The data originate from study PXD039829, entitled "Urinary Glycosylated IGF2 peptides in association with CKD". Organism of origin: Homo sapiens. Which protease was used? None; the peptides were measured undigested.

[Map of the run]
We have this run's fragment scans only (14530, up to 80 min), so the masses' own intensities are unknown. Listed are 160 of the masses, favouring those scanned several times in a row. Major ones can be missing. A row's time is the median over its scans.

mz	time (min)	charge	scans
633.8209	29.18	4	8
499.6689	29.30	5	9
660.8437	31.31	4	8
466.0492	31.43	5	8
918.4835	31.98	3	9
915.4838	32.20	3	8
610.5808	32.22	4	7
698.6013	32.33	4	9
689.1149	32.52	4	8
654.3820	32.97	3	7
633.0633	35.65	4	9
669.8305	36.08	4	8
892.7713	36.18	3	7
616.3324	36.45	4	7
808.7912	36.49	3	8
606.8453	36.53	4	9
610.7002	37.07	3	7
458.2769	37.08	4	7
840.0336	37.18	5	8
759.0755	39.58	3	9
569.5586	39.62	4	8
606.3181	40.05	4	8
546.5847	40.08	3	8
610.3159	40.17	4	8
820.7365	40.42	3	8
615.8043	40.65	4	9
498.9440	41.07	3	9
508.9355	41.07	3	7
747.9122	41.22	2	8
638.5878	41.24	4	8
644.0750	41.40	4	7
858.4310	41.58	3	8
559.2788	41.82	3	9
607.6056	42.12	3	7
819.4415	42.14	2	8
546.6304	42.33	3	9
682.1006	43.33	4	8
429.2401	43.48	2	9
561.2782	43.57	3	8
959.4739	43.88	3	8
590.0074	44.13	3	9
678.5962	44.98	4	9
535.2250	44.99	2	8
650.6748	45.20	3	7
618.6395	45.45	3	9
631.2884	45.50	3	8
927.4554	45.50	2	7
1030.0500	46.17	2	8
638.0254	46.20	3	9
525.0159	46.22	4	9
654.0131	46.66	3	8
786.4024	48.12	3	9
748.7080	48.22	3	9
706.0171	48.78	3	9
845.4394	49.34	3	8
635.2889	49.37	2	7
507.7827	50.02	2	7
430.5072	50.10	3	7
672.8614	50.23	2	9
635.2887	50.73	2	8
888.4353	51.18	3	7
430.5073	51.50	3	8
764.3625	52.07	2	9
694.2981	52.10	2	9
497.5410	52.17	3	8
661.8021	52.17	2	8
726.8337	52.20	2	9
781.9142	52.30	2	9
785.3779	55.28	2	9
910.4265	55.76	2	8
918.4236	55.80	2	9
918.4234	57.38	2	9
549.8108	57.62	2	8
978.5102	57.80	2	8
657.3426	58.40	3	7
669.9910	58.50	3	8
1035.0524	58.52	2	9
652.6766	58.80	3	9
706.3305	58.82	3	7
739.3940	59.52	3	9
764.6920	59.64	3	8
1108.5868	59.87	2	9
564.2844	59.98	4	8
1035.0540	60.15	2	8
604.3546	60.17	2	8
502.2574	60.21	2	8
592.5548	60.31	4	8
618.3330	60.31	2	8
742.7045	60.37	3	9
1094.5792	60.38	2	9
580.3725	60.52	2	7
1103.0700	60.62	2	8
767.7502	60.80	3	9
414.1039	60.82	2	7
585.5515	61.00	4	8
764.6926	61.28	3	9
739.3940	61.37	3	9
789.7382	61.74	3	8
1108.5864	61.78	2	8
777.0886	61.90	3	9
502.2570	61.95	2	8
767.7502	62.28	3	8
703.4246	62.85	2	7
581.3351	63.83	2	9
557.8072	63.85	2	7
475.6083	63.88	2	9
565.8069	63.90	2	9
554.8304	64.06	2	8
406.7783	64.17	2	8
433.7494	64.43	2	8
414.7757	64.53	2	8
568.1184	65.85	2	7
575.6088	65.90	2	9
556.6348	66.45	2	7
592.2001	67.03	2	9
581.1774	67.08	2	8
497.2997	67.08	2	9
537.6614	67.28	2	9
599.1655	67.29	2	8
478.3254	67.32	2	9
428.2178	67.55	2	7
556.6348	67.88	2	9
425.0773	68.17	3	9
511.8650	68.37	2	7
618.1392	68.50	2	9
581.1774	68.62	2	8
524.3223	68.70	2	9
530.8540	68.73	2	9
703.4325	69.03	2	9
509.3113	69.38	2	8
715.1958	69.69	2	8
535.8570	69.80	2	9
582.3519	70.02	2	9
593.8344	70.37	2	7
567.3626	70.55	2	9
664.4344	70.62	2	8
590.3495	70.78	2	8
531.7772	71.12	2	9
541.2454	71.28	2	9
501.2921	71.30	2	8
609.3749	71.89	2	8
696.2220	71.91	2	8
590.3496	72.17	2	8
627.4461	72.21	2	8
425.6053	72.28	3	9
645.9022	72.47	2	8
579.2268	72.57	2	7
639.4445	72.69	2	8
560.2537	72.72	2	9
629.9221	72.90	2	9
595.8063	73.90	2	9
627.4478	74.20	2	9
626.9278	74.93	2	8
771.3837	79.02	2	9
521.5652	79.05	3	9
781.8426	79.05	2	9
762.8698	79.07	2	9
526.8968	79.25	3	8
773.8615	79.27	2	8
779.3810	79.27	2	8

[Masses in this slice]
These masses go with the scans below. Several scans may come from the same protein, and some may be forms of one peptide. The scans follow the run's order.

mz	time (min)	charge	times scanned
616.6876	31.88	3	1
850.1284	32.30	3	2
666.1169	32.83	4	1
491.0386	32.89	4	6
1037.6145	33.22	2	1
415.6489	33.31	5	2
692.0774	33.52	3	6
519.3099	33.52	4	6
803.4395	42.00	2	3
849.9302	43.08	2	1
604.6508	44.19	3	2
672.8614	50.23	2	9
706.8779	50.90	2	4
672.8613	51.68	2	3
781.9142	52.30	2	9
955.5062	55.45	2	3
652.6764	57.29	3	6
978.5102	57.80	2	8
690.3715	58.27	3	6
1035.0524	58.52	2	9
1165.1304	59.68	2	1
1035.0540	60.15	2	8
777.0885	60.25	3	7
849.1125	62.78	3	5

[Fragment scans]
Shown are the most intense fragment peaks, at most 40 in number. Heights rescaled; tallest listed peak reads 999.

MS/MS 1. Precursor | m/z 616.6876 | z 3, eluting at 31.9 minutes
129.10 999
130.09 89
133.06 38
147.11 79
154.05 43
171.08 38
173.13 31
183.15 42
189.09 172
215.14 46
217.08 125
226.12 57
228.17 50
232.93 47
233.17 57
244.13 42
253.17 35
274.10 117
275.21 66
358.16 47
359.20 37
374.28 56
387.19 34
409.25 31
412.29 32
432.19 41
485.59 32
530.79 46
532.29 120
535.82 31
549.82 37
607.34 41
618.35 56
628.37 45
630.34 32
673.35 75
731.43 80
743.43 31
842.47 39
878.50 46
Assignments: 147.11 [y1], 275.21 [y2], 374.28 [y3], 618.35 [y5], 731.43 [y6], 878.50 [y7], 217.08 [b2], 274.10 [b3], 387.19 [b4], 628.37 [b6], 842.47 [b8], 129.10 [y1-H2O], 130.09 [y1-NH3], 607.34 [b11-NH3++], 189.09 [a2], 359.20 [a4], 358.16 [internal-LED]
Best match: SEGLKLVDKFLEDVKK (firm)
Source protein: Alpha-1-antitrypsin (SERPINA1, P01009)

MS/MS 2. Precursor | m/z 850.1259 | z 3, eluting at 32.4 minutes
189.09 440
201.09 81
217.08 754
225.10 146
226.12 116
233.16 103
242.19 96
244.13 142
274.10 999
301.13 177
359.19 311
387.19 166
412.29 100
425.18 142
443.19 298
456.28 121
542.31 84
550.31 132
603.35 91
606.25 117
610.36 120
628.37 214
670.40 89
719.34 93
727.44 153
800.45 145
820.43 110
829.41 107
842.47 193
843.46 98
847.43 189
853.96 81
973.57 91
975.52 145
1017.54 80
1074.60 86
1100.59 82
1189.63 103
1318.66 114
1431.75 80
Relative to scan 1, this peptide measures about 700.31 Da heavier. The peaks in common include scan 1's b2, b3, b4, b6 and b8. Shifted by that mass: that scan's y1 to 847.43 (y7 here), y2 to 975.52 (y8 here), y3 to 1074.60 (y9 here), y5 to 1318.66 (y11 here), y6 to 1431.75 (y12 here).
Assignments: 443.19 [y4], 606.25 [y5], 719.34 [y6], 847.43 [y7], 975.52 [y8], 1074.60 [y9], 1189.63 [y10], 1318.66 [y11], 1431.75 [y12], 853.96 [y14++], 1017.54 [y17++], 217.08 [b2], 274.10 [b3], 387.19 [b4], 628.37 [b6], 727.44 [b7], 842.47 [b8], 201.09 [y2-H2O], 425.18 [y4-H2O], 610.36 [b6-H2O], 1100.59 [b10-NH3], 550.31 [b10-H2O++], 189.09 [a2], 359.19 [a4], 225.10 [internal-HS], 242.19 [internal-LK], 244.13 [internal-DK], 301.13 [internal-YH], 412.29 [internal-GLKL], 456.28 [internal-KLVD], 542.31 [internal-KLYH]
Best match: SEGLKLVDKFLEDVKKLYHSEA (firm)
Source protein: Alpha-1-antitrypsin (SERPINA1, P01009)

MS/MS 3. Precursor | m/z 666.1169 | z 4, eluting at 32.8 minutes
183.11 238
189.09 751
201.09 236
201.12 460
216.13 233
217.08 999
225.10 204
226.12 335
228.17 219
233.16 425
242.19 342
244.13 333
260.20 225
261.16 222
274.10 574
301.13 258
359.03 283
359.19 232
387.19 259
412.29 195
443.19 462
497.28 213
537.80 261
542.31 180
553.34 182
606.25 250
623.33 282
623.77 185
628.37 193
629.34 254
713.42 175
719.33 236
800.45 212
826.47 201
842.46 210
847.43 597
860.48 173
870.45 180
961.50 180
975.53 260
Compared with scan 2, this peptide measures about 113.08 Da heavier. Shared peaks include that scan's y4, y5, y6, y7 and y8. Moved by the same mass: that scan's b3 to 387.19 (b4 here).
Assignments: 443.19 [y4], 606.25 [y5], 719.33 [y6], 847.43 [y7], 975.53 [y8], 537.80 [y9++], 201.12 [b2], 387.19 [b4], 628.37 [b6], 201.09 [y2-H2O], 183.11 [b2-H2O], 359.19 [a4], 412.29 [internal-GLKL], 542.31 [internal-KLYH]
Best match: LSEGLKLVDKFLEDVKKLYHSEA (good)
Source protein: Alpha-1-antitrypsin (SERPINA1, P01009)

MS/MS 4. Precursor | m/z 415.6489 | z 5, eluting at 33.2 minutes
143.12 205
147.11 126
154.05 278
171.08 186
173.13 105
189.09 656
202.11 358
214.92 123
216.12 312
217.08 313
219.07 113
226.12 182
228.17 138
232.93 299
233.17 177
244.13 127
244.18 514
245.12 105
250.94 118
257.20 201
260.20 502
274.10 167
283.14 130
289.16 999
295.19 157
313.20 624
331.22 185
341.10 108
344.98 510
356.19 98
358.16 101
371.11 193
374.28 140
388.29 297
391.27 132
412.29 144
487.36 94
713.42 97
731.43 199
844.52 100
Against scan 3, this peptide measures about 587.23 Da lighter. Shifted by that mass, divided by the ion's charge: that scan's y7 to 260.20 (y2 here), y8 to 388.29 (y3 here), y9++ to 244.18 (y4++ here).
Assignments: 260.20 [y2], 388.29 [y3], 487.36 [y4], 244.18 [y4++], 731.43 [y6], 844.52 [y7], 713.42 [y6-H2O], 173.13 [a2]
Best match: LSEGLKLVDKFLEDVKKL (good)
Source protein: Alpha-1-antitrypsin (SERPINA1, P01009)

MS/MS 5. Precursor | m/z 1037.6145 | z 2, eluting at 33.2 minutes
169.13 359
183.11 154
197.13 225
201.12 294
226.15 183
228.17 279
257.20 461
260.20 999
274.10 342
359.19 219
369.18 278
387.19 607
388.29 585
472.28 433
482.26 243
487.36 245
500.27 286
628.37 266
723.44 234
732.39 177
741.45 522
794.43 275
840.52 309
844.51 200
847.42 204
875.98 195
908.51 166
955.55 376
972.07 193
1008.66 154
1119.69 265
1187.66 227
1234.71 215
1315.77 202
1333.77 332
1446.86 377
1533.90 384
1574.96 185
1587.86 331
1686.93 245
The same neutral mass as scan 4, in a different charge state and at about the same time. Shared peaks include scan 4's y2, y3, y4 and y7.
Assignments: 260.20 [y2], 388.29 [y3], 487.36 [y4], 844.51 [y7], 1119.69 [y9], 1234.71 [y10], 1333.77 [y11], 1446.86 [y12], 1574.96 [y13], 201.12 [b2], 387.19 [b4], 500.27 [b5], 628.37 [b6], 741.45 [b7], 840.52 [b8], 955.55 [b9], 1587.86 [b14], 794.43 [b14++], 1686.93 [b15], 972.07 [b17++], 1315.77 [y11-H2O], 183.11 [b2-H2O], 369.18 [b4-H2O], 482.26 [b5-H2O], 723.44 [b7-H2O], 359.19 [a4], 472.28 [a5], 228.17 [internal-VK], 257.20 [internal-KK], 274.10 [internal-SEG]
Best match: LSEGLKLVDKFLEDVKKL (firm)
Source protein: Alpha-1-antitrypsin (SERPINA1, P01009)

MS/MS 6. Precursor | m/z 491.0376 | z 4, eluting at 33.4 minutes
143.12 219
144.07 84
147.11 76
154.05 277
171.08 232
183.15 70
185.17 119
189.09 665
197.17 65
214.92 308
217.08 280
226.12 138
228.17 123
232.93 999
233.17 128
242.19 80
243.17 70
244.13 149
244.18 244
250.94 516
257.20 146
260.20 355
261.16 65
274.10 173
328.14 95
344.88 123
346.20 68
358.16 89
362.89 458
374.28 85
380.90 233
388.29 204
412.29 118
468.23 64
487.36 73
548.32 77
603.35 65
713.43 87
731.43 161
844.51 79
Compared with scan 1, the neutral mass is about 113.08 Da heavier. The peaks in common include scan 1's b2 and b3. Moved by the same mass: that scan's y1 to 260.20 (y2 here), y2 to 388.29 (y3 here), y3 to 487.36 (y4 here), y5 to 731.43 (y6 here), y6 to 844.51 (y7 here).
Assignments: 260.20 [y2], 388.29 [y3], 487.36 [y4], 244.18 [y4++], 731.43 [y6], 844.51 [y7], 217.08 [b2], 274.10 [b3], 242.19 [y2-H2O], 243.17 [y2-NH3], 189.09 [a2], 358.16 [internal-LED], 412.29 [internal-GLKL]
Best match: SEGLKLVDKFLEDVKKL (good)
Source protein: Alpha-1-antitrypsin (SERPINA1, P01009)

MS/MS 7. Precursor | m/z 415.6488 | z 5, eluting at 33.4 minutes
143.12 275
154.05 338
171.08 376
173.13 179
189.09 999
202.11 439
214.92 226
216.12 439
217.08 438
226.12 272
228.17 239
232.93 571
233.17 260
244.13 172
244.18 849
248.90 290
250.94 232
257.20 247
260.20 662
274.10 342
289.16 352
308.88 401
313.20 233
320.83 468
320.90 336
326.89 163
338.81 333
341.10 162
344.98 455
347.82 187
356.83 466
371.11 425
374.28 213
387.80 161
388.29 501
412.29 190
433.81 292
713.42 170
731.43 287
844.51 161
The same precursor as scan 4 and at about the same time. Recurring here: scan 4's y2, y3, y4++, y6 and y7.
Assignments: 260.20 [y2], 388.29 [y3], 244.18 [y4++], 731.43 [y6], 844.51 [y7], 713.42 [y6-H2O], 173.13 [a2], 274.10 [internal-SEG], 412.29 [internal-GLKL]
Best match: LSEGLKLVDKFLEDVKKL (good)
Source protein: Alpha-1-antitrypsin (SERPINA1, P01009)

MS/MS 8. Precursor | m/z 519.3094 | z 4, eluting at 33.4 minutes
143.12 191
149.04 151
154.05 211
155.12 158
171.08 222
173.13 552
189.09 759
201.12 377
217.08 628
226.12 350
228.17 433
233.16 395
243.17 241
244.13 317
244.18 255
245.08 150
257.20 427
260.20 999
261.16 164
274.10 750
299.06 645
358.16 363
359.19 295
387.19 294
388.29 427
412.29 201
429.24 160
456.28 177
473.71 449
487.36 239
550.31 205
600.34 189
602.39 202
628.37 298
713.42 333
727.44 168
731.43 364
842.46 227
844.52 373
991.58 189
The same neutral mass as scan 4, at another charge and at about the same time. Shared peaks include scan 4's y2, y3, y4, y4++, y6 and y7.
Assignments: 260.20 [y2], 388.29 [y3], 487.36 [y4], 244.18 [y4++], 602.39 [y5], 731.43 [y6], 844.52 [y7], 991.58 [y8], 201.12 [b2], 387.19 [b4], 628.37 [b6], 243.17 [y2-NH3], 713.42 [y6-H2O], 173.13 [a2], 359.19 [a4], 274.10 [internal-SEG], 358.16 [internal-LED], 412.29 [internal-GLKL], 456.28 [internal-KLVD]
Best match: LSEGLKLVDKFLEDVKKL (firm)
Source protein: Alpha-1-antitrypsin (SERPINA1, P01009)

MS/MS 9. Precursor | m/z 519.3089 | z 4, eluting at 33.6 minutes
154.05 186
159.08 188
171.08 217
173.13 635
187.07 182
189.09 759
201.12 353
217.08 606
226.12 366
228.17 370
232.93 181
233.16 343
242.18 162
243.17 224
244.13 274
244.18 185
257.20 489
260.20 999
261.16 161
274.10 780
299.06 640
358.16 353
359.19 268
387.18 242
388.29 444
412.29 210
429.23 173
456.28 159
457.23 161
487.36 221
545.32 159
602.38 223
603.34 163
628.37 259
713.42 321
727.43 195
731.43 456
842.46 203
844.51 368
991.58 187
Same neutral mass as scan 7, in a different charge state and at about the same time. Shared peaks include scan 7's y2, y3, y4++, y6 and y7.
Assignments: 260.20 [y2], 388.29 [y3], 487.36 [y4], 244.18 [y4++], 602.38 [y5], 731.43 [y6], 844.51 [y7], 991.58 [y8], 201.12 [b2], 387.18 [b4], 628.37 [b6], 242.18 [y2-H2O], 243.17 [y2-NH3], 713.42 [y6-H2O], 173.13 [a2], 359.19 [a4], 274.10 [internal-SEG], 358.16 [internal-LED], 412.29 [internal-GLKL], 456.28 [internal-KLVD], 457.23 [internal-LEDV]
Best match: LSEGLKLVDKFLEDVKKL (firm)
Source protein: Alpha-1-antitrypsin (SERPINA1, P01009)

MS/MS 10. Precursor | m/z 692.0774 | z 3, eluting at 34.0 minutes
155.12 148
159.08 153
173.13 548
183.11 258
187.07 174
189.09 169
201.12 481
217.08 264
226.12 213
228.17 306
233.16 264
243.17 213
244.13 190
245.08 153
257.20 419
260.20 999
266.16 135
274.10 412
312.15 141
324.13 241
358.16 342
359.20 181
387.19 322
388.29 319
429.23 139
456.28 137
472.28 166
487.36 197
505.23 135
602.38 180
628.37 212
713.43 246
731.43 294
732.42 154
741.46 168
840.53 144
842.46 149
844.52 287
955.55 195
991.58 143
Same neutral mass as scan 8, in a different charge state. Shared peaks include that scan's b6, y2, y3, y4, y5, y6, y7 and y8.
Assignments: 260.20 [y2], 388.29 [y3], 487.36 [y4], 602.38 [y5], 731.43 [y6], 844.52 [y7], 991.58 [y8], 201.12 [b2], 387.19 [b4], 628.37 [b6], 741.46 [b7], 840.53 [b8], 955.55 [b9], 243.17 [y2-NH3], 713.43 [y6-H2O], 183.11 [b2-H2O], 312.15 [b3-H2O], 173.13 [a2], 359.20 [a4], 159.08 [internal-EG-CO], 187.07 [internal-EG], 189.09 [internal-SE-CO], 217.08 [internal-SE], 228.17 [internal-VK], 244.13 [internal-DK], 245.08 [internal-ED], 257.20 [internal-KK], 274.10 [internal-SEG], 358.16 [internal-LED], 456.28 [internal-KLVD], 505.23 [internal-FLED]
Best match: LSEGLKLVDKFLEDVKKL (firm)
Source protein: Alpha-1-antitrypsin (SERPINA1, P01009)

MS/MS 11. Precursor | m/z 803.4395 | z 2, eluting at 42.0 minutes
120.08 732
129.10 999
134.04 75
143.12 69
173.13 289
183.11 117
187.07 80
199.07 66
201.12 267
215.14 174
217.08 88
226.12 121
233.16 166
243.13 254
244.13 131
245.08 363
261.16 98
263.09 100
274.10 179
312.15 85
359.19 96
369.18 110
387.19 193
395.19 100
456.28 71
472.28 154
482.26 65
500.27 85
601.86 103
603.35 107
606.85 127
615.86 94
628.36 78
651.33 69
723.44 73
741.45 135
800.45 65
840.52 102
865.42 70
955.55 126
Against scan 9, this peptide measures about 468.34 Da lighter. The peaks in common include that scan's b2, b4 and b6. Moved by the same mass: scan 9's y6 to 263.09 (y2 here).
Assignments: 134.04 [y1], 263.09 [y2], 651.33 [y5], 865.42 [y7], 201.12 [b2], 387.19 [b4], 500.27 [b5], 628.36 [b6], 741.45 [b7], 840.52 [b8], 955.55 [b9], 615.86 [b11++], 245.08 [y2-H2O], 183.11 [b2-H2O], 312.15 [b3-H2O], 369.18 [b4-H2O], 482.26 [b5-H2O], 723.44 [b7-H2O], 606.85 [b11-H2O++], 173.13 [a2], 359.19 [a4], 472.28 [a5], 187.07 [internal-EG], 199.07 [internal-SE-H2O], 215.14 [internal-LE-CO], 217.08 [internal-SE], 233.16 [internal-FL-CO], 243.13 [internal-LE], 244.13 [internal-DK], 261.16 [internal-FL], 274.10 [internal-SEG], 456.28 [internal-KLVD], 120.08 [F immonium]
Best match: LSEGLKLVDKFLED (firm)
Source protein: Alpha-1-antitrypsin (SERPINA1, P01009)

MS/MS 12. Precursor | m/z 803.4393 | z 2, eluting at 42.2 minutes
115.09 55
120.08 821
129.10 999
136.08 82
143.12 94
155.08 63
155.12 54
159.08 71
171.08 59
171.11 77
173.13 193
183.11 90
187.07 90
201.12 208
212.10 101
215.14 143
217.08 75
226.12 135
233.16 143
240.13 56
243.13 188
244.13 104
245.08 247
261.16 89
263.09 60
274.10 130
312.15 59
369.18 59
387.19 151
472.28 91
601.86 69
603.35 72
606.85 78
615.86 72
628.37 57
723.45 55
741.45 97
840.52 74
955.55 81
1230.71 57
The same precursor as scan 11 and at about the same time. The peaks in common include that scan's b2, b4, b6, b7, b8, b9, b11++ and y2.
Assignments: 263.09 [y2], 201.12 [b2], 387.19 [b4], 628.37 [b6], 741.45 [b7], 840.52 [b8], 955.55 [b9], 1230.71 [b11], 615.86 [b11++], 245.08 [y2-H2O], 183.11 [b2-H2O], 312.15 [b3-H2O], 369.18 [b4-H2O], 723.45 [b7-H2O], 606.85 [b11-H2O++], 173.13 [a2], 143.12 [internal-GL-CO], 159.08 [internal-EG-CO], 171.11 [internal-GL], 187.07 [internal-EG], 215.14 [internal-LE-CO], 217.08 [internal-SE], 233.16 [internal-FL-CO], 243.13 [internal-LE], 244.13 [internal-DK], 261.16 [internal-FL], 274.10 [internal-SEG], 120.08 [F immonium]
Best match: LSEGLKLVDKFLED (firm)
Source protein: Alpha-1-antitrypsin (SERPINA1, P01009)

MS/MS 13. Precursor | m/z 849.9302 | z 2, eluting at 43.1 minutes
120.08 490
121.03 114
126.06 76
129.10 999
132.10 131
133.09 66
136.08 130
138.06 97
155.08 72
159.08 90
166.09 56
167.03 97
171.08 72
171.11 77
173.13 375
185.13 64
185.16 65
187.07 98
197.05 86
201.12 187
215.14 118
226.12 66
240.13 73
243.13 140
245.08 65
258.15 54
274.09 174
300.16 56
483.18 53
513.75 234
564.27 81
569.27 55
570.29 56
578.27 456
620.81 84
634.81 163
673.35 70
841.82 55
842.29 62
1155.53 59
Assignments: 132.10 [y1], 201.12 [b2], 258.15 [b3], 673.35 [b7], 513.75 [b10++], 1155.53 [b11], 578.27 [b11++], 634.81 [b12++], 171.11 [y2-H2O], 300.16 [y3-H2O], 240.13 [b3-H2O], 569.27 [b11-H2O++], 173.13 [a2], 483.18 [internal-THDE]
Best match: SLGTKADTHDEILEGL (good)
Source protein: Alpha-1-antitrypsin (SERPINA1, P01009)

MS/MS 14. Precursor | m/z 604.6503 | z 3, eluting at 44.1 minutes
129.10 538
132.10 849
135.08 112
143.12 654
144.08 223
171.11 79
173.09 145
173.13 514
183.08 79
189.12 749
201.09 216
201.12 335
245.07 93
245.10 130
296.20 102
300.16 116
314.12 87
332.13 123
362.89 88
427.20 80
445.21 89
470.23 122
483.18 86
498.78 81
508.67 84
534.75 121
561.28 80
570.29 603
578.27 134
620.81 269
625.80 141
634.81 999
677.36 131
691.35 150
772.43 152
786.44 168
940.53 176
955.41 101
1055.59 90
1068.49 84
Compared with scan 13, this peptide measures about 113.08 Da heavier. Shared peaks include that scan's y1. Shifted by that mass, divided by the ion's charge: scan 13's b7 to 786.44 (b8 here), b10++ to 570.29 (b11++ here), b11++ to 634.81 (b12++ here), b12++ to 691.35 (b13++ here).
Assignments: 132.10 [y1], 189.12 [y2], 201.12 [b2], 786.44 [b8], 570.29 [b11++], 634.81 [b12++], 691.35 [b13++], 171.11 [y2-H2O], 300.16 [y3-H2O], 296.20 [b3-H2O], 561.28 [b11-H2O++], 625.80 [b12-H2O++], 173.13 [a2], 483.18 [internal-THDE]
Best match: LSLGTKADTHDEILEGL (good)
Source protein: Alpha-1-antitrypsin (SERPINA1, P01009)

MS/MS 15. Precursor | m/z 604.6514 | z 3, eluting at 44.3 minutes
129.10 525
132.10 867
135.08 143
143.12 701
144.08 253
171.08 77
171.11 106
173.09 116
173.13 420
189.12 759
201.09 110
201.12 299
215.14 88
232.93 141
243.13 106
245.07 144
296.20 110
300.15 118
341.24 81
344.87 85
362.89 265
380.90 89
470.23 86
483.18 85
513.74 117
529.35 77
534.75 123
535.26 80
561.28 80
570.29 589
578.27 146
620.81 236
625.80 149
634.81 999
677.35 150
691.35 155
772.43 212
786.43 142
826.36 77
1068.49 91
Same precursor as scan 14 and at about the same time. Shared peaks include that scan's b2, b8, b11++, b12++, b13++, y1 and y2.
Assignments: 132.10 [y1], 189.12 [y2], 201.12 [b2], 786.43 [b8], 570.29 [b11++], 634.81 [b12++], 691.35 [b13++], 171.11 [y2-H2O], 300.15 [y3-H2O], 296.20 [b3-H2O], 561.28 [b11-H2O++], 625.80 [b12-H2O++], 173.13 [a2], 215.14 [internal-EI-CO], 243.13 [internal-EI], 245.07 [internal-DE], 483.18 [internal-THDE]
Best match: LSLGTKADTHDEILEGL (good)
Source protein: Alpha-1-antitrypsin (SERPINA1, P01009)

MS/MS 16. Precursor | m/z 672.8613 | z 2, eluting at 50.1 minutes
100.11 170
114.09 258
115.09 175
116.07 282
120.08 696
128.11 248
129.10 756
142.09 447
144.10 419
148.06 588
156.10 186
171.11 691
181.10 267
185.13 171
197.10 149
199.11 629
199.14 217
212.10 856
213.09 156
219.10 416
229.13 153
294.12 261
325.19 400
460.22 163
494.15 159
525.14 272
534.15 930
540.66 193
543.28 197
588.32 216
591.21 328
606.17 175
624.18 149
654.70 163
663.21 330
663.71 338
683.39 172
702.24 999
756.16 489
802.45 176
Assignments: 148.06 [y1], 219.10 [y2], 543.28 [y5], 199.11 [b2], 460.22 [b4], 588.32 [b5], 802.45 [b7], 181.10 [b2-H2O], 683.39 [b6-H2O], 171.11 [a2], 325.19 [internal-PNL], 120.08 [F immonium]
Best match: PTFNKITPNLAE (firm)
Source protein: Alpha-1-antitrypsin (SERPINA1, P01009)

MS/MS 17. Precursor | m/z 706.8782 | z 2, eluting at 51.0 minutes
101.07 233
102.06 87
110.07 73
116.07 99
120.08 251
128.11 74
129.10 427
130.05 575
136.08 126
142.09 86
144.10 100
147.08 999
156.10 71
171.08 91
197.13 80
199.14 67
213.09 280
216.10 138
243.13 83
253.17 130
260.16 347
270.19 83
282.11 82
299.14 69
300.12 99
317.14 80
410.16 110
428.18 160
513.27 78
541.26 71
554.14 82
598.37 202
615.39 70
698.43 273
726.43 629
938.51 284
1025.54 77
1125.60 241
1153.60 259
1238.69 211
Assignments: 147.08 [y1], 260.16 [y2], 270.19 [b2], 598.37 [b5], 726.43 [b6], 938.51 [b8], 1025.54 [b9], 513.27 [b9++], 1153.60 [b10], 130.05 [y1-NH3], 243.13 [y2-NH3], 253.17 [b2-NH3], 698.43 [a6], 1125.60 [a10], 213.09 [internal-PD], 216.10 [internal-SQ], 282.11 [internal-PDS-H2O], 300.12 [internal-PDS], 428.18 [internal-QPDS], 541.26 [internal-PDSQL], 101.07 [Q immonium]
Best match: LRTLNQPDSQLQ (firm)
Source protein: Alpha-1-antitrypsin (SERPINA1, P01009)

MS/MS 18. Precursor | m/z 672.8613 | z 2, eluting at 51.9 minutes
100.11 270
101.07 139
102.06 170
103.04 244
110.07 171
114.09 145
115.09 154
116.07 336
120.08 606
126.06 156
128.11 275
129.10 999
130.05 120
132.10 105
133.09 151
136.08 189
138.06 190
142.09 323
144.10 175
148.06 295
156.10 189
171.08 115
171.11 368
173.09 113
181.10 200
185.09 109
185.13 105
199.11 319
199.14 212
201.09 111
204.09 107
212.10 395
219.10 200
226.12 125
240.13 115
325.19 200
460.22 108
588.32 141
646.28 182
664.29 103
The same precursor as scan 16, but 2 min later. Shared peaks include scan 16's b2, b4, y1 and y2.
Assignments: 148.06 [y1], 219.10 [y2], 199.11 [b2], 460.22 [b4], 130.05 [y1-H2O], 201.09 [y2-H2O], 181.10 [b2-H2O], 171.11 [a2], 325.19 [internal-PNL], 102.06 [E immonium], 120.08 [F immonium]
Best match: PTFNKITPNLAE (good)
Source protein: Alpha-1-antitrypsin (SERPINA1, P01009)

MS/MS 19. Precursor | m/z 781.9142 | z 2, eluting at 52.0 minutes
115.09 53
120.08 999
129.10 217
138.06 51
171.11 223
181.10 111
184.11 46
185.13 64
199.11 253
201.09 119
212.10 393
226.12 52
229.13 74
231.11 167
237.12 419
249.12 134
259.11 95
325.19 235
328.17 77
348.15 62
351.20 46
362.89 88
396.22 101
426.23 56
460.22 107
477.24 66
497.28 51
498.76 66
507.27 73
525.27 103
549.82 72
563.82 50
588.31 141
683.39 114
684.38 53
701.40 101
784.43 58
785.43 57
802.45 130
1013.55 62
Against scan 16, the neutral mass is about 218.11 Da heavier. Recurring here: scan 16's b2, b4, b5 and b7.
Assignments: 237.12 [y2], 199.11 [b2], 460.22 [b4], 588.31 [b5], 701.40 [b6], 802.45 [b7], 1013.55 [b9], 507.27 [b9++], 563.82 [b10++], 348.15 [y3-H2O], 181.10 [b2-H2O], 328.17 [b3-H2O], 683.39 [b6-H2O], 784.43 [b7-H2O], 785.43 [b7-NH3], 498.76 [b9-NH3++], 171.11 [a2], 184.11 [internal-PN-CO], 185.13 [internal-LA], 201.09 [internal-AE], 212.10 [internal-PN], 231.11 [internal-TF-H2O], 249.12 [internal-TF], 325.19 [internal-PNL], 396.22 [internal-PNLA], 426.23 [internal-ITPN], 525.27 [internal-PNLAE], 120.08 [F immonium]
Best match: PTFNKITPNLAEFA (firm)
Source protein: Alpha-1-antitrypsin (SERPINA1, P01009)

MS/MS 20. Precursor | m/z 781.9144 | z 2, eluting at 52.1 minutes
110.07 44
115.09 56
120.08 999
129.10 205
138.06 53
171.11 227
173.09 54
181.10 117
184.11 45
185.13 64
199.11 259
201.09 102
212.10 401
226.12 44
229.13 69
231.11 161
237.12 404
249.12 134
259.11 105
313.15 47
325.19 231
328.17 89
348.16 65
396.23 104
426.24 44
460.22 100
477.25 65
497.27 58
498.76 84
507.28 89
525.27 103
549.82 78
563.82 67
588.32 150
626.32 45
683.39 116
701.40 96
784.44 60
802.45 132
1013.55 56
The same precursor as scan 19 and at about the same time. The peaks in common include scan 19's b4, b5, b6, b7, b9, b9++, b10++ and y2.
Assignments: 237.12 [y2], 199.11 [b2], 460.22 [b4], 588.32 [b5], 701.40 [b6], 802.45 [b7], 1013.55 [b9], 507.28 [b9++], 563.82 [b10++], 348.16 [y3-H2O], 181.10 [b2-H2O], 328.17 [b3-H2O], 683.39 [b6-H2O], 784.44 [b7-H2O], 498.76 [b9-NH3++], 171.11 [a2], 173.09 [internal-AE-CO], 184.11 [internal-PN-CO], 185.13 [internal-LA], 201.09 [internal-AE], 212.10 [internal-PN], 231.11 [internal-TF-H2O], 249.12 [internal-TF], 313.15 [internal-TPN], 325.19 [internal-PNL], 396.23 [internal-PNLA], 426.24 [internal-ITPN], 525.27 [internal-PNLAE], 120.08 [F immonium]
Best match: PTFNKITPNLAEFA (firm)
Source protein: Alpha-1-antitrypsin (SERPINA1, P01009)

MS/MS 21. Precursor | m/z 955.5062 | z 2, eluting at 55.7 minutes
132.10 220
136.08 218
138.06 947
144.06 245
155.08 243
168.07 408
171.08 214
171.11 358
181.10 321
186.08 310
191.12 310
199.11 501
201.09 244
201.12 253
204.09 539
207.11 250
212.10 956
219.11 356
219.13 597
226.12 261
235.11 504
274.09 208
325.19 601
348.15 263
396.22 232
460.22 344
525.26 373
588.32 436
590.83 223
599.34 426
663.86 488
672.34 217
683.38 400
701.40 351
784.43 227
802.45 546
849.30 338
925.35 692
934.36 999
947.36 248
Relative to scan 20, the neutral mass is about 347.18 Da heavier. Shared peaks include that scan's b2, b4, b5, b6 and b7.
Assignments: 132.10 [y1], 219.13 [y2], 199.11 [b2], 460.22 [b4], 588.32 [b5], 701.40 [b6], 802.45 [b7], 599.34 [b11++], 663.86 [b12++], 201.12 [y2-H2O], 181.10 [b2-H2O], 683.38 [b6-H2O], 784.43 [b7-H2O], 590.83 [b11-NH3++], 171.11 [a2], 325.19 [internal-PNL], 348.15 [internal-AEF], 396.22 [internal-PNLA], 525.26 [internal-PNLAE], 672.34 [internal-PNLAEF]
Best match: PTFNKITPNLAEFAFSL (firm)
Source protein: Alpha-1-antitrypsin (SERPINA1, P01009)

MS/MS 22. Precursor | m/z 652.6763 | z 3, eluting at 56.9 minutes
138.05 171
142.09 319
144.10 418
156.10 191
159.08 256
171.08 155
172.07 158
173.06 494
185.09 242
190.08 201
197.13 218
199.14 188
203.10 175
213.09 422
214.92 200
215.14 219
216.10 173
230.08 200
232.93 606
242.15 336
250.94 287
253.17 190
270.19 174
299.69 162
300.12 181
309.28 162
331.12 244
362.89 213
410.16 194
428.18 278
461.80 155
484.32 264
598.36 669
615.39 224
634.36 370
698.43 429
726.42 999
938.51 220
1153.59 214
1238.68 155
Compared with scan 17, this peptide measures about 543.27 Da heavier. The peaks in common include that scan's b2, b5, b6, b8 and b10.
Assignments: 190.08 [y2], 270.19 [b2], 484.32 [b4], 598.36 [b5], 299.69 [b5++], 726.42 [b6], 938.51 [b8], 1153.59 [b10], 172.07 [y2-H2O], 173.06 [y2-NH3], 230.08 [y3-NH3], 331.12 [y4-NH3], 253.17 [b2-NH3], 698.43 [a6], 300.12 [internal-PDS], 428.18 [internal-QPDS]
Best match: LRTLNQPDSQLQLTTGNG (good)
Source protein: Alpha-1-antitrypsin (SERPINA1, P01009)

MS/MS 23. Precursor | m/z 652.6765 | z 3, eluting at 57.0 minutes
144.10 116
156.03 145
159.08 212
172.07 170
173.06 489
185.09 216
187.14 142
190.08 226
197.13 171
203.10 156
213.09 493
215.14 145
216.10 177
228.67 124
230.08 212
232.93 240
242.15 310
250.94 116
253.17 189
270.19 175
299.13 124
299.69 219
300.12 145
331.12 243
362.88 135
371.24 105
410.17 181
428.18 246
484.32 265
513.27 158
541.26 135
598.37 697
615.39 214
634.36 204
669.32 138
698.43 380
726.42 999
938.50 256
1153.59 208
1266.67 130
The same precursor as scan 22 and at about the same time. Shared peaks include scan 22's b2, b4, b5, b5++, b6, b8, b10 and y2.
Assignments: 190.08 [y2], 270.19 [b2], 371.24 [b3], 484.32 [b4], 598.37 [b5], 299.69 [b5++], 726.42 [b6], 938.50 [b8], 513.27 [b9++], 1153.59 [b10], 1266.67 [b11], 172.07 [y2-H2O], 173.06 [y2-NH3], 230.08 [y3-NH3], 331.12 [y4-NH3], 253.17 [b2-NH3], 698.43 [a6], 159.08 [internal-TG], 185.09 [internal-PD-CO], 187.14 [internal-TL-CO], 197.13 [internal-TL-H2O], 203.10 [internal-TT], 213.09 [internal-PD], 215.14 [internal-TL], 216.10 [internal-SQ], 242.15 [internal-QL], 300.12 [internal-PDS], 428.18 [internal-QPDS], 541.26 [internal-PDSQL], 669.32 [internal-PDSQLQ]
Best match: LRTLNQPDSQLQLTTGNG (firm)
Source protein: Alpha-1-antitrypsin (SERPINA1, P01009)

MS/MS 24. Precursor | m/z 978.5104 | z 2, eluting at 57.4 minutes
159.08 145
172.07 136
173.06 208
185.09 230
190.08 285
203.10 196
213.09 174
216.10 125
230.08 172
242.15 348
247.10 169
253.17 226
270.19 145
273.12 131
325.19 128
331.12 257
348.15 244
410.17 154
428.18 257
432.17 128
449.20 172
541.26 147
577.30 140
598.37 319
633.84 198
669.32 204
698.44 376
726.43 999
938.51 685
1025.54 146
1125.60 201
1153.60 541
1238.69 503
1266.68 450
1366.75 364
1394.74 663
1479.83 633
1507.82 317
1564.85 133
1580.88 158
Same neutral mass as scan 22, at another charge. The peaks in common include scan 22's b2, b5, b6, b8, b10 and y2.
Assignments: 190.08 [y2], 247.10 [y3], 348.15 [y4], 449.20 [y5], 270.19 [b2], 598.37 [b5], 726.43 [b6], 938.51 [b8], 1025.54 [b9], 1153.60 [b10], 577.30 [b10++], 1266.68 [b11], 633.84 [b11++], 1394.74 [b12], 1507.82 [b13], 172.07 [y2-H2O], 173.06 [y2-NH3], 230.08 [y3-NH3], 331.12 [y4-NH3], 432.17 [y5-NH3], 253.17 [b2-NH3], 698.44 [a6], 1125.60 [a10], 1238.69 [a11], 1366.75 [a12], 1479.83 [a13], 159.08 [internal-TG], 185.09 [internal-PD-CO], 203.10 [internal-TT], 213.09 [internal-PD], 216.10 [internal-SQ], 242.15 [internal-QL], 273.12 [internal-TGN], 428.18 [internal-QPDS], 541.26 [internal-PDSQL], 669.32 [internal-PDSQLQ]
Best match: LRTLNQPDSQLQLTTGNG (firm)
Source protein: Alpha-1-antitrypsin (SERPINA1, P01009)

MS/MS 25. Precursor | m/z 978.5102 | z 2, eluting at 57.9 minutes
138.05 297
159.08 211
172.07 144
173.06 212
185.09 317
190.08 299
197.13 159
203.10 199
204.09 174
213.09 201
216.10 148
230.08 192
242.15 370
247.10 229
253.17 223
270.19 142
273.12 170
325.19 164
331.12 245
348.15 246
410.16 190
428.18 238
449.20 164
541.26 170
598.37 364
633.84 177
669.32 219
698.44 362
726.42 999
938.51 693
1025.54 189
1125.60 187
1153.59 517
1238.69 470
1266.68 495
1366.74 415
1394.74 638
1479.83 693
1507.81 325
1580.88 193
Same precursor as scan 24. The peaks in common include scan 24's b11, b11++, b12, b13, y2, y3, y4 and y5.
Assignments: 190.08 [y2], 247.10 [y3], 348.15 [y4], 449.20 [y5], 270.19 [b2], 598.37 [b5], 726.42 [b6], 938.51 [b8], 1025.54 [b9], 1153.59 [b10], 1266.68 [b11], 633.84 [b11++], 1394.74 [b12], 1507.81 [b13], 172.07 [y2-H2O], 173.06 [y2-NH3], 230.08 [y3-NH3], 331.12 [y4-NH3], 253.17 [b2-NH3], 1125.60 [a10], 1238.69 [a11], 1366.74 [a12], 1479.83 [a13], 159.08 [internal-TG], 185.09 [internal-PD-CO], 203.10 [internal-TT], 213.09 [internal-PD], 216.10 [internal-SQ], 242.15 [internal-QL], 273.12 [internal-TGN], 428.18 [internal-QPDS], 541.26 [internal-PDSQL], 669.32 [internal-PDSQLQ]
Best match: LRTLNQPDSQLQLTTGNG (firm)
Source protein: Alpha-1-antitrypsin (SERPINA1, P01009)

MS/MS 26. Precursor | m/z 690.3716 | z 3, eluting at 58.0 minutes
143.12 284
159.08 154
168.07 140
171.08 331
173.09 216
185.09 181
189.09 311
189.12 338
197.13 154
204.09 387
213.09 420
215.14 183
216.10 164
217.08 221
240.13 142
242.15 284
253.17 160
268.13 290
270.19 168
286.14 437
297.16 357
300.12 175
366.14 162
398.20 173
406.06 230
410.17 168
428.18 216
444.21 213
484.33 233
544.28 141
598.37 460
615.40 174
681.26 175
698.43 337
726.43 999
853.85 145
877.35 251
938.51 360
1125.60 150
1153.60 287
Relative to scan 23, the neutral mass is about 113.09 Da heavier. Recurring here: scan 23's b2, b4, b5, b6, b8 and b10.
Assignments: 189.12 [y2], 270.19 [b2], 484.33 [b4], 598.37 [b5], 726.43 [b6], 938.51 [b8], 1153.60 [b10], 286.14 [y3-NH3], 444.21 [y5-NH3], 544.28 [y6-H2O], 253.17 [b2-NH3], 698.43 [a6], 1125.60 [a10], 300.12 [internal-PDS], 428.18 [internal-QPDS]
Best match: LRTLNQPDSQLQLTTGNGL (good)
Source protein: Alpha-1-antitrypsin (SERPINA1, P01009)

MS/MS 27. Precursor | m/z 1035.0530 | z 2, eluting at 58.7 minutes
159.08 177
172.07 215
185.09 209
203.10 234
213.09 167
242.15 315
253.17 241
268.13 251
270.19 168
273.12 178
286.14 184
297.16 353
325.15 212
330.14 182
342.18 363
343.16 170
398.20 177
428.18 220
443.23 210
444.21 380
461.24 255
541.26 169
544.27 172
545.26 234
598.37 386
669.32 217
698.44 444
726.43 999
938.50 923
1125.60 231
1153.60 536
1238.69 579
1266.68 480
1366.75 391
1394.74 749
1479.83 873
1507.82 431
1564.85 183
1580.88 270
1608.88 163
Same neutral mass as scan 26, at another charge. Shared peaks include that scan's b2, b5, b6, b8 and b10.
Assignments: 461.24 [y5], 270.19 [b2], 598.37 [b5], 726.43 [b6], 938.50 [b8], 1153.60 [b10], 1266.68 [b11], 1394.74 [b12], 1507.82 [b13], 1608.88 [b14], 286.14 [y3-NH3], 342.18 [y4-H2O], 343.16 [y4-NH3], 443.23 [y5-H2O], 444.21 [y5-NH3], 544.27 [y6-H2O], 545.26 [y6-NH3], 253.17 [b2-NH3], 698.44 [a6], 1125.60 [a10], 1238.69 [a11], 1366.75 [a12], 1479.83 [a13], 1580.88 [a14], 159.08 [internal-TG], 172.07 [internal-GN], 185.09 [internal-PD-CO], 203.10 [internal-TT], 213.09 [internal-PD], 242.15 [internal-QL], 273.12 [internal-TGN], 330.14 [internal-TGNG], 428.18 [internal-QPDS], 541.26 [internal-PDSQL], 669.32 [internal-PDSQLQ]
Best match: LRTLNQPDSQLQLTTGNGL (firm)
Source protein: Alpha-1-antitrypsin (SERPINA1, P01009)

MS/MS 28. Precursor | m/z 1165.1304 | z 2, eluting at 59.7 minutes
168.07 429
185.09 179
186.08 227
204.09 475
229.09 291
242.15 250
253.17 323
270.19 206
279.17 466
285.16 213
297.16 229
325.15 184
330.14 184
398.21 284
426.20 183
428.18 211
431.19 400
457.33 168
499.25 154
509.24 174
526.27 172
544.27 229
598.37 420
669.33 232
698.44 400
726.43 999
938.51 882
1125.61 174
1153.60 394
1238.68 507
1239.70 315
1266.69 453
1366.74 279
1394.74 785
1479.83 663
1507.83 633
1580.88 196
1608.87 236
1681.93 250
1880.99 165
Relative to scan 26, this peptide measures about 260.15 Da heavier. Recurring here: scan 26's b2, b5, b6, b8 and b10.
Assignments: 279.17 [y2], 270.19 [b2], 598.37 [b5], 726.43 [b6], 938.51 [b8], 1153.60 [b10], 1266.69 [b11], 1394.74 [b12], 1507.83 [b13], 1608.87 [b14], 1880.99 [b17], 253.17 [b2-NH3], 1125.61 [a10], 1238.68 [a11], 1479.83 [a13], 1580.88 [a14], 229.09 [internal-GNG], 242.15 [internal-QL], 285.16 [internal-NGL], 330.14 [internal-TGNG], 428.18 [internal-QPDS], 669.33 [internal-PDSQLQ]
Best match: LRTLNQPDSQLQLTTGNGLFL (firm)
Source protein: Alpha-1-antitrypsin (SERPINA1, P01009)

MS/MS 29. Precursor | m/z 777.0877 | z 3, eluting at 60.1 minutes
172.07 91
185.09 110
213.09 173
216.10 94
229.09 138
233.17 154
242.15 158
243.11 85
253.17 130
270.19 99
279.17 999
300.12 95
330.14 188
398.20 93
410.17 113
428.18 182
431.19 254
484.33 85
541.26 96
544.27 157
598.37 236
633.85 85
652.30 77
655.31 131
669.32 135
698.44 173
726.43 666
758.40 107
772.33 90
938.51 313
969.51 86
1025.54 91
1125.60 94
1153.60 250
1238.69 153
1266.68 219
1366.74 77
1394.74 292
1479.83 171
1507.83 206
Same neutral mass as scan 28, at another charge and at about the same time. Recurring here: scan 28's b5, b6, b8, b10, b11, b12, b13 and y2.
Assignments: 279.17 [y2], 270.19 [b2], 484.33 [b4], 598.37 [b5], 726.43 [b6], 938.51 [b8], 1025.54 [b9], 1153.60 [b10], 1266.68 [b11], 633.85 [b11++], 1394.74 [b12], 1507.83 [b13], 969.51 [b18++], 253.17 [b2-NH3], 1125.60 [a10], 1238.69 [a11], 1366.74 [a12], 1479.83 [a13], 172.07 [internal-GN], 185.09 [internal-PD-CO], 213.09 [internal-PD], 216.10 [internal-SQ], 229.09 [internal-GNG], 242.15 [internal-QL], 243.11 [internal-NQ], 300.12 [internal-PDS], 330.14 [internal-TGNG], 428.18 [internal-QPDS], 541.26 [internal-PDSQL], 669.32 [internal-PDSQLQ]
Best match: LRTLNQPDSQLQLTTGNGLFL (firm)
Source protein: Alpha-1-antitrypsin (SERPINA1, P01009)

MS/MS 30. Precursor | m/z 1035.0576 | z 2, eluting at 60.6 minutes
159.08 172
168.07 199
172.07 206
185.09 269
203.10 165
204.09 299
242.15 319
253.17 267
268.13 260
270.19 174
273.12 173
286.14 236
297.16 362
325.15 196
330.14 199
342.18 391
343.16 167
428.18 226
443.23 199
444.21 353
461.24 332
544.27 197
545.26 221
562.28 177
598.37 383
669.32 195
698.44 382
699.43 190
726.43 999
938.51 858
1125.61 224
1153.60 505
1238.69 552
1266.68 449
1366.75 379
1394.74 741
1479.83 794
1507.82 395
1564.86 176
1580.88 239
Same neutral mass as scan 26, in a different charge state, but 3 min later. The peaks in common include scan 26's b2, b5, b6, b8 and b10.
Assignments: 461.24 [y5], 562.28 [y6], 270.19 [b2], 598.37 [b5], 726.43 [b6], 938.51 [b8], 1153.60 [b10], 1266.68 [b11], 1394.74 [b12], 1507.82 [b13], 286.14 [y3-NH3], 342.18 [y4-H2O], 343.16 [y4-NH3], 443.23 [y5-H2O], 444.21 [y5-NH3], 544.27 [y6-H2O], 545.26 [y6-NH3], 253.17 [b2-NH3], 1125.61 [a10], 1238.69 [a11], 1366.75 [a12], 1479.83 [a13], 159.08 [internal-TG], 172.07 [internal-GN], 185.09 [internal-TT-H2O], 203.10 [internal-TT], 242.15 [internal-QL], 273.12 [internal-TGN], 330.14 [internal-TGNG], 428.18 [internal-QPDS], 669.32 [internal-PDSQLQ]
Best match: LRTLNQPDSQLQLTTGNGL (firm)
Source protein: Alpha-1-antitrypsin (SERPINA1, P01009)

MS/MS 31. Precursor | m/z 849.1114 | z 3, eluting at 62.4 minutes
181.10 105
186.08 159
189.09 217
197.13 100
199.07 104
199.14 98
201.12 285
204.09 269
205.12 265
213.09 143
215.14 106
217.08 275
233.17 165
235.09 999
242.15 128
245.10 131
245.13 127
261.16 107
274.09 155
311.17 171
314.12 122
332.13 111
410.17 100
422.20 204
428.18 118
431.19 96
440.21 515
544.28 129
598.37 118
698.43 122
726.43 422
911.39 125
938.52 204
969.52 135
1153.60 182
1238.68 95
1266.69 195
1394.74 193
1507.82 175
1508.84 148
Relative to scan 28, the neutral mass is about 216.07 Da heavier. Recurring here: that scan's b5, b6, b8, b10, b11, b12 and b13.
Assignments: 235.09 [y2], 598.37 [b5], 726.43 [b6], 938.52 [b8], 1153.60 [b10], 1266.69 [b11], 1394.74 [b12], 1507.82 [b13], 969.52 [b18++], 217.08 [y2-H2O], 698.43 [a6], 428.18 [internal-QPDS]
Best match: LRTLNQPDSQLQLTTGNGLFLSE (good)
Source protein: Alpha-1-antitrypsin (SERPINA1, P01009)

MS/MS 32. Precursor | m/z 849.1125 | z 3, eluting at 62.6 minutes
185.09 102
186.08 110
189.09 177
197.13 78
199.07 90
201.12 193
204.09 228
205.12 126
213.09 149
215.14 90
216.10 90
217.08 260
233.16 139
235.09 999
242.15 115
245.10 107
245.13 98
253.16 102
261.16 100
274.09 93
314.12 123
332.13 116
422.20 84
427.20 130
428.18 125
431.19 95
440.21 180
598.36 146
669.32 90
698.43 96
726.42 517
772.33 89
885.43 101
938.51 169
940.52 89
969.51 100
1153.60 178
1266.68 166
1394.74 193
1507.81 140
The same precursor as scan 31 and at about the same time. The peaks in common include that scan's b6, b8, b10, b11, b12, b13, b18++ and y2.
Assignments: 235.09 [y2], 598.36 [b5], 726.42 [b6], 938.51 [b8], 1153.60 [b10], 1266.68 [b11], 1394.74 [b12], 1507.81 [b13], 969.51 [b18++], 217.08 [y2-H2O], 253.16 [b2-NH3], 698.43 [a6], 185.09 [internal-PD-CO], 197.13 [internal-TL-H2O], 201.12 [internal-LS], 213.09 [internal-PD], 215.14 [internal-TL], 216.10 [internal-SQ], 233.16 [internal-LF-CO], 242.15 [internal-QL], 261.16 [internal-LF], 428.18 [internal-QPDS], 669.32 [internal-PDSQLQ]
Best match: LRTLNQPDSQLQLTTGNGLFLSE (good)
Source protein: Alpha-1-antitrypsin (SERPINA1, P01009)

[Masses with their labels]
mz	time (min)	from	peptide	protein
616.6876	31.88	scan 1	SEGLKLVDKFLEDVKK	SERPINA1
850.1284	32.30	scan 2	SEGLKLVDKFLEDVKKLYHSEA	SERPINA1
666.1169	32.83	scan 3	LSEGLKLVDKFLEDVKKLYHSEA	SERPINA1
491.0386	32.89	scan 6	SEGLKLVDKFLEDVKKL	SERPINA1
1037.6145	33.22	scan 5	LSEGLKLVDKFLEDVKKL	SERPINA1
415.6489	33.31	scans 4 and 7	LSEGLKLVDKFLEDVKKL	SERPINA1
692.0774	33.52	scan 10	LSEGLKLVDKFLEDVKKL	SERPINA1
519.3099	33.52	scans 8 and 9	LSEGLKLVDKFLEDVKKL	SERPINA1
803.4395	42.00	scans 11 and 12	LSEGLKLVDKFLED	SERPINA1
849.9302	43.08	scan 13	SLGTKADTHDEILEGL	SERPINA1
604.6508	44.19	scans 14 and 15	LSLGTKADTHDEILEGL	SERPINA1
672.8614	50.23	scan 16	PTFNKITPNLAE	SERPINA1
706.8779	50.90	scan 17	LRTLNQPDSQLQ	SERPINA1
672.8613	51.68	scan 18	PTFNKITPNLAE	SERPINA1
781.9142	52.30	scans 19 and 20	PTFNKITPNLAEFA	SERPINA1
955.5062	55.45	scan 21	PTFNKITPNLAEFAFSL	SERPINA1
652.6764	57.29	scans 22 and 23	LRTLNQPDSQLQLTTGNG	SERPINA1
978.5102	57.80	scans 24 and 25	LRTLNQPDSQLQLTTGNG	SERPINA1
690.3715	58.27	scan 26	LRTLNQPDSQLQLTTGNGL	SERPINA1
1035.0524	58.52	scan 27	LRTLNQPDSQLQLTTGNGL	SERPINA1
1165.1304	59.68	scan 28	LRTLNQPDSQLQLTTGNGLFL	SERPINA1
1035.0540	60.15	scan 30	LRTLNQPDSQLQLTTGNGL	SERPINA1
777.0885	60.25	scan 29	LRTLNQPDSQLQLTTGNGLFL	SERPINA1
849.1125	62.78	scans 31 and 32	LRTLNQPDSQLQLTTGNGLFLSE	SERPINA1

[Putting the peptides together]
- Scans 1, 2, 3, 4, 5, 6, 7, 8, 9, 10, 11, 12, 13, 14, 15, 16, 17, 18, 19, 20, 21, 22, 23, 24, 25, 26, 27, 28, 29, 30, 31 and 32: 16 peptides of Alpha-1-antitrypsin (SERPINA1, P01009). These scans cover residues 45-61, 88-104 and 124-166 of its 418 residues.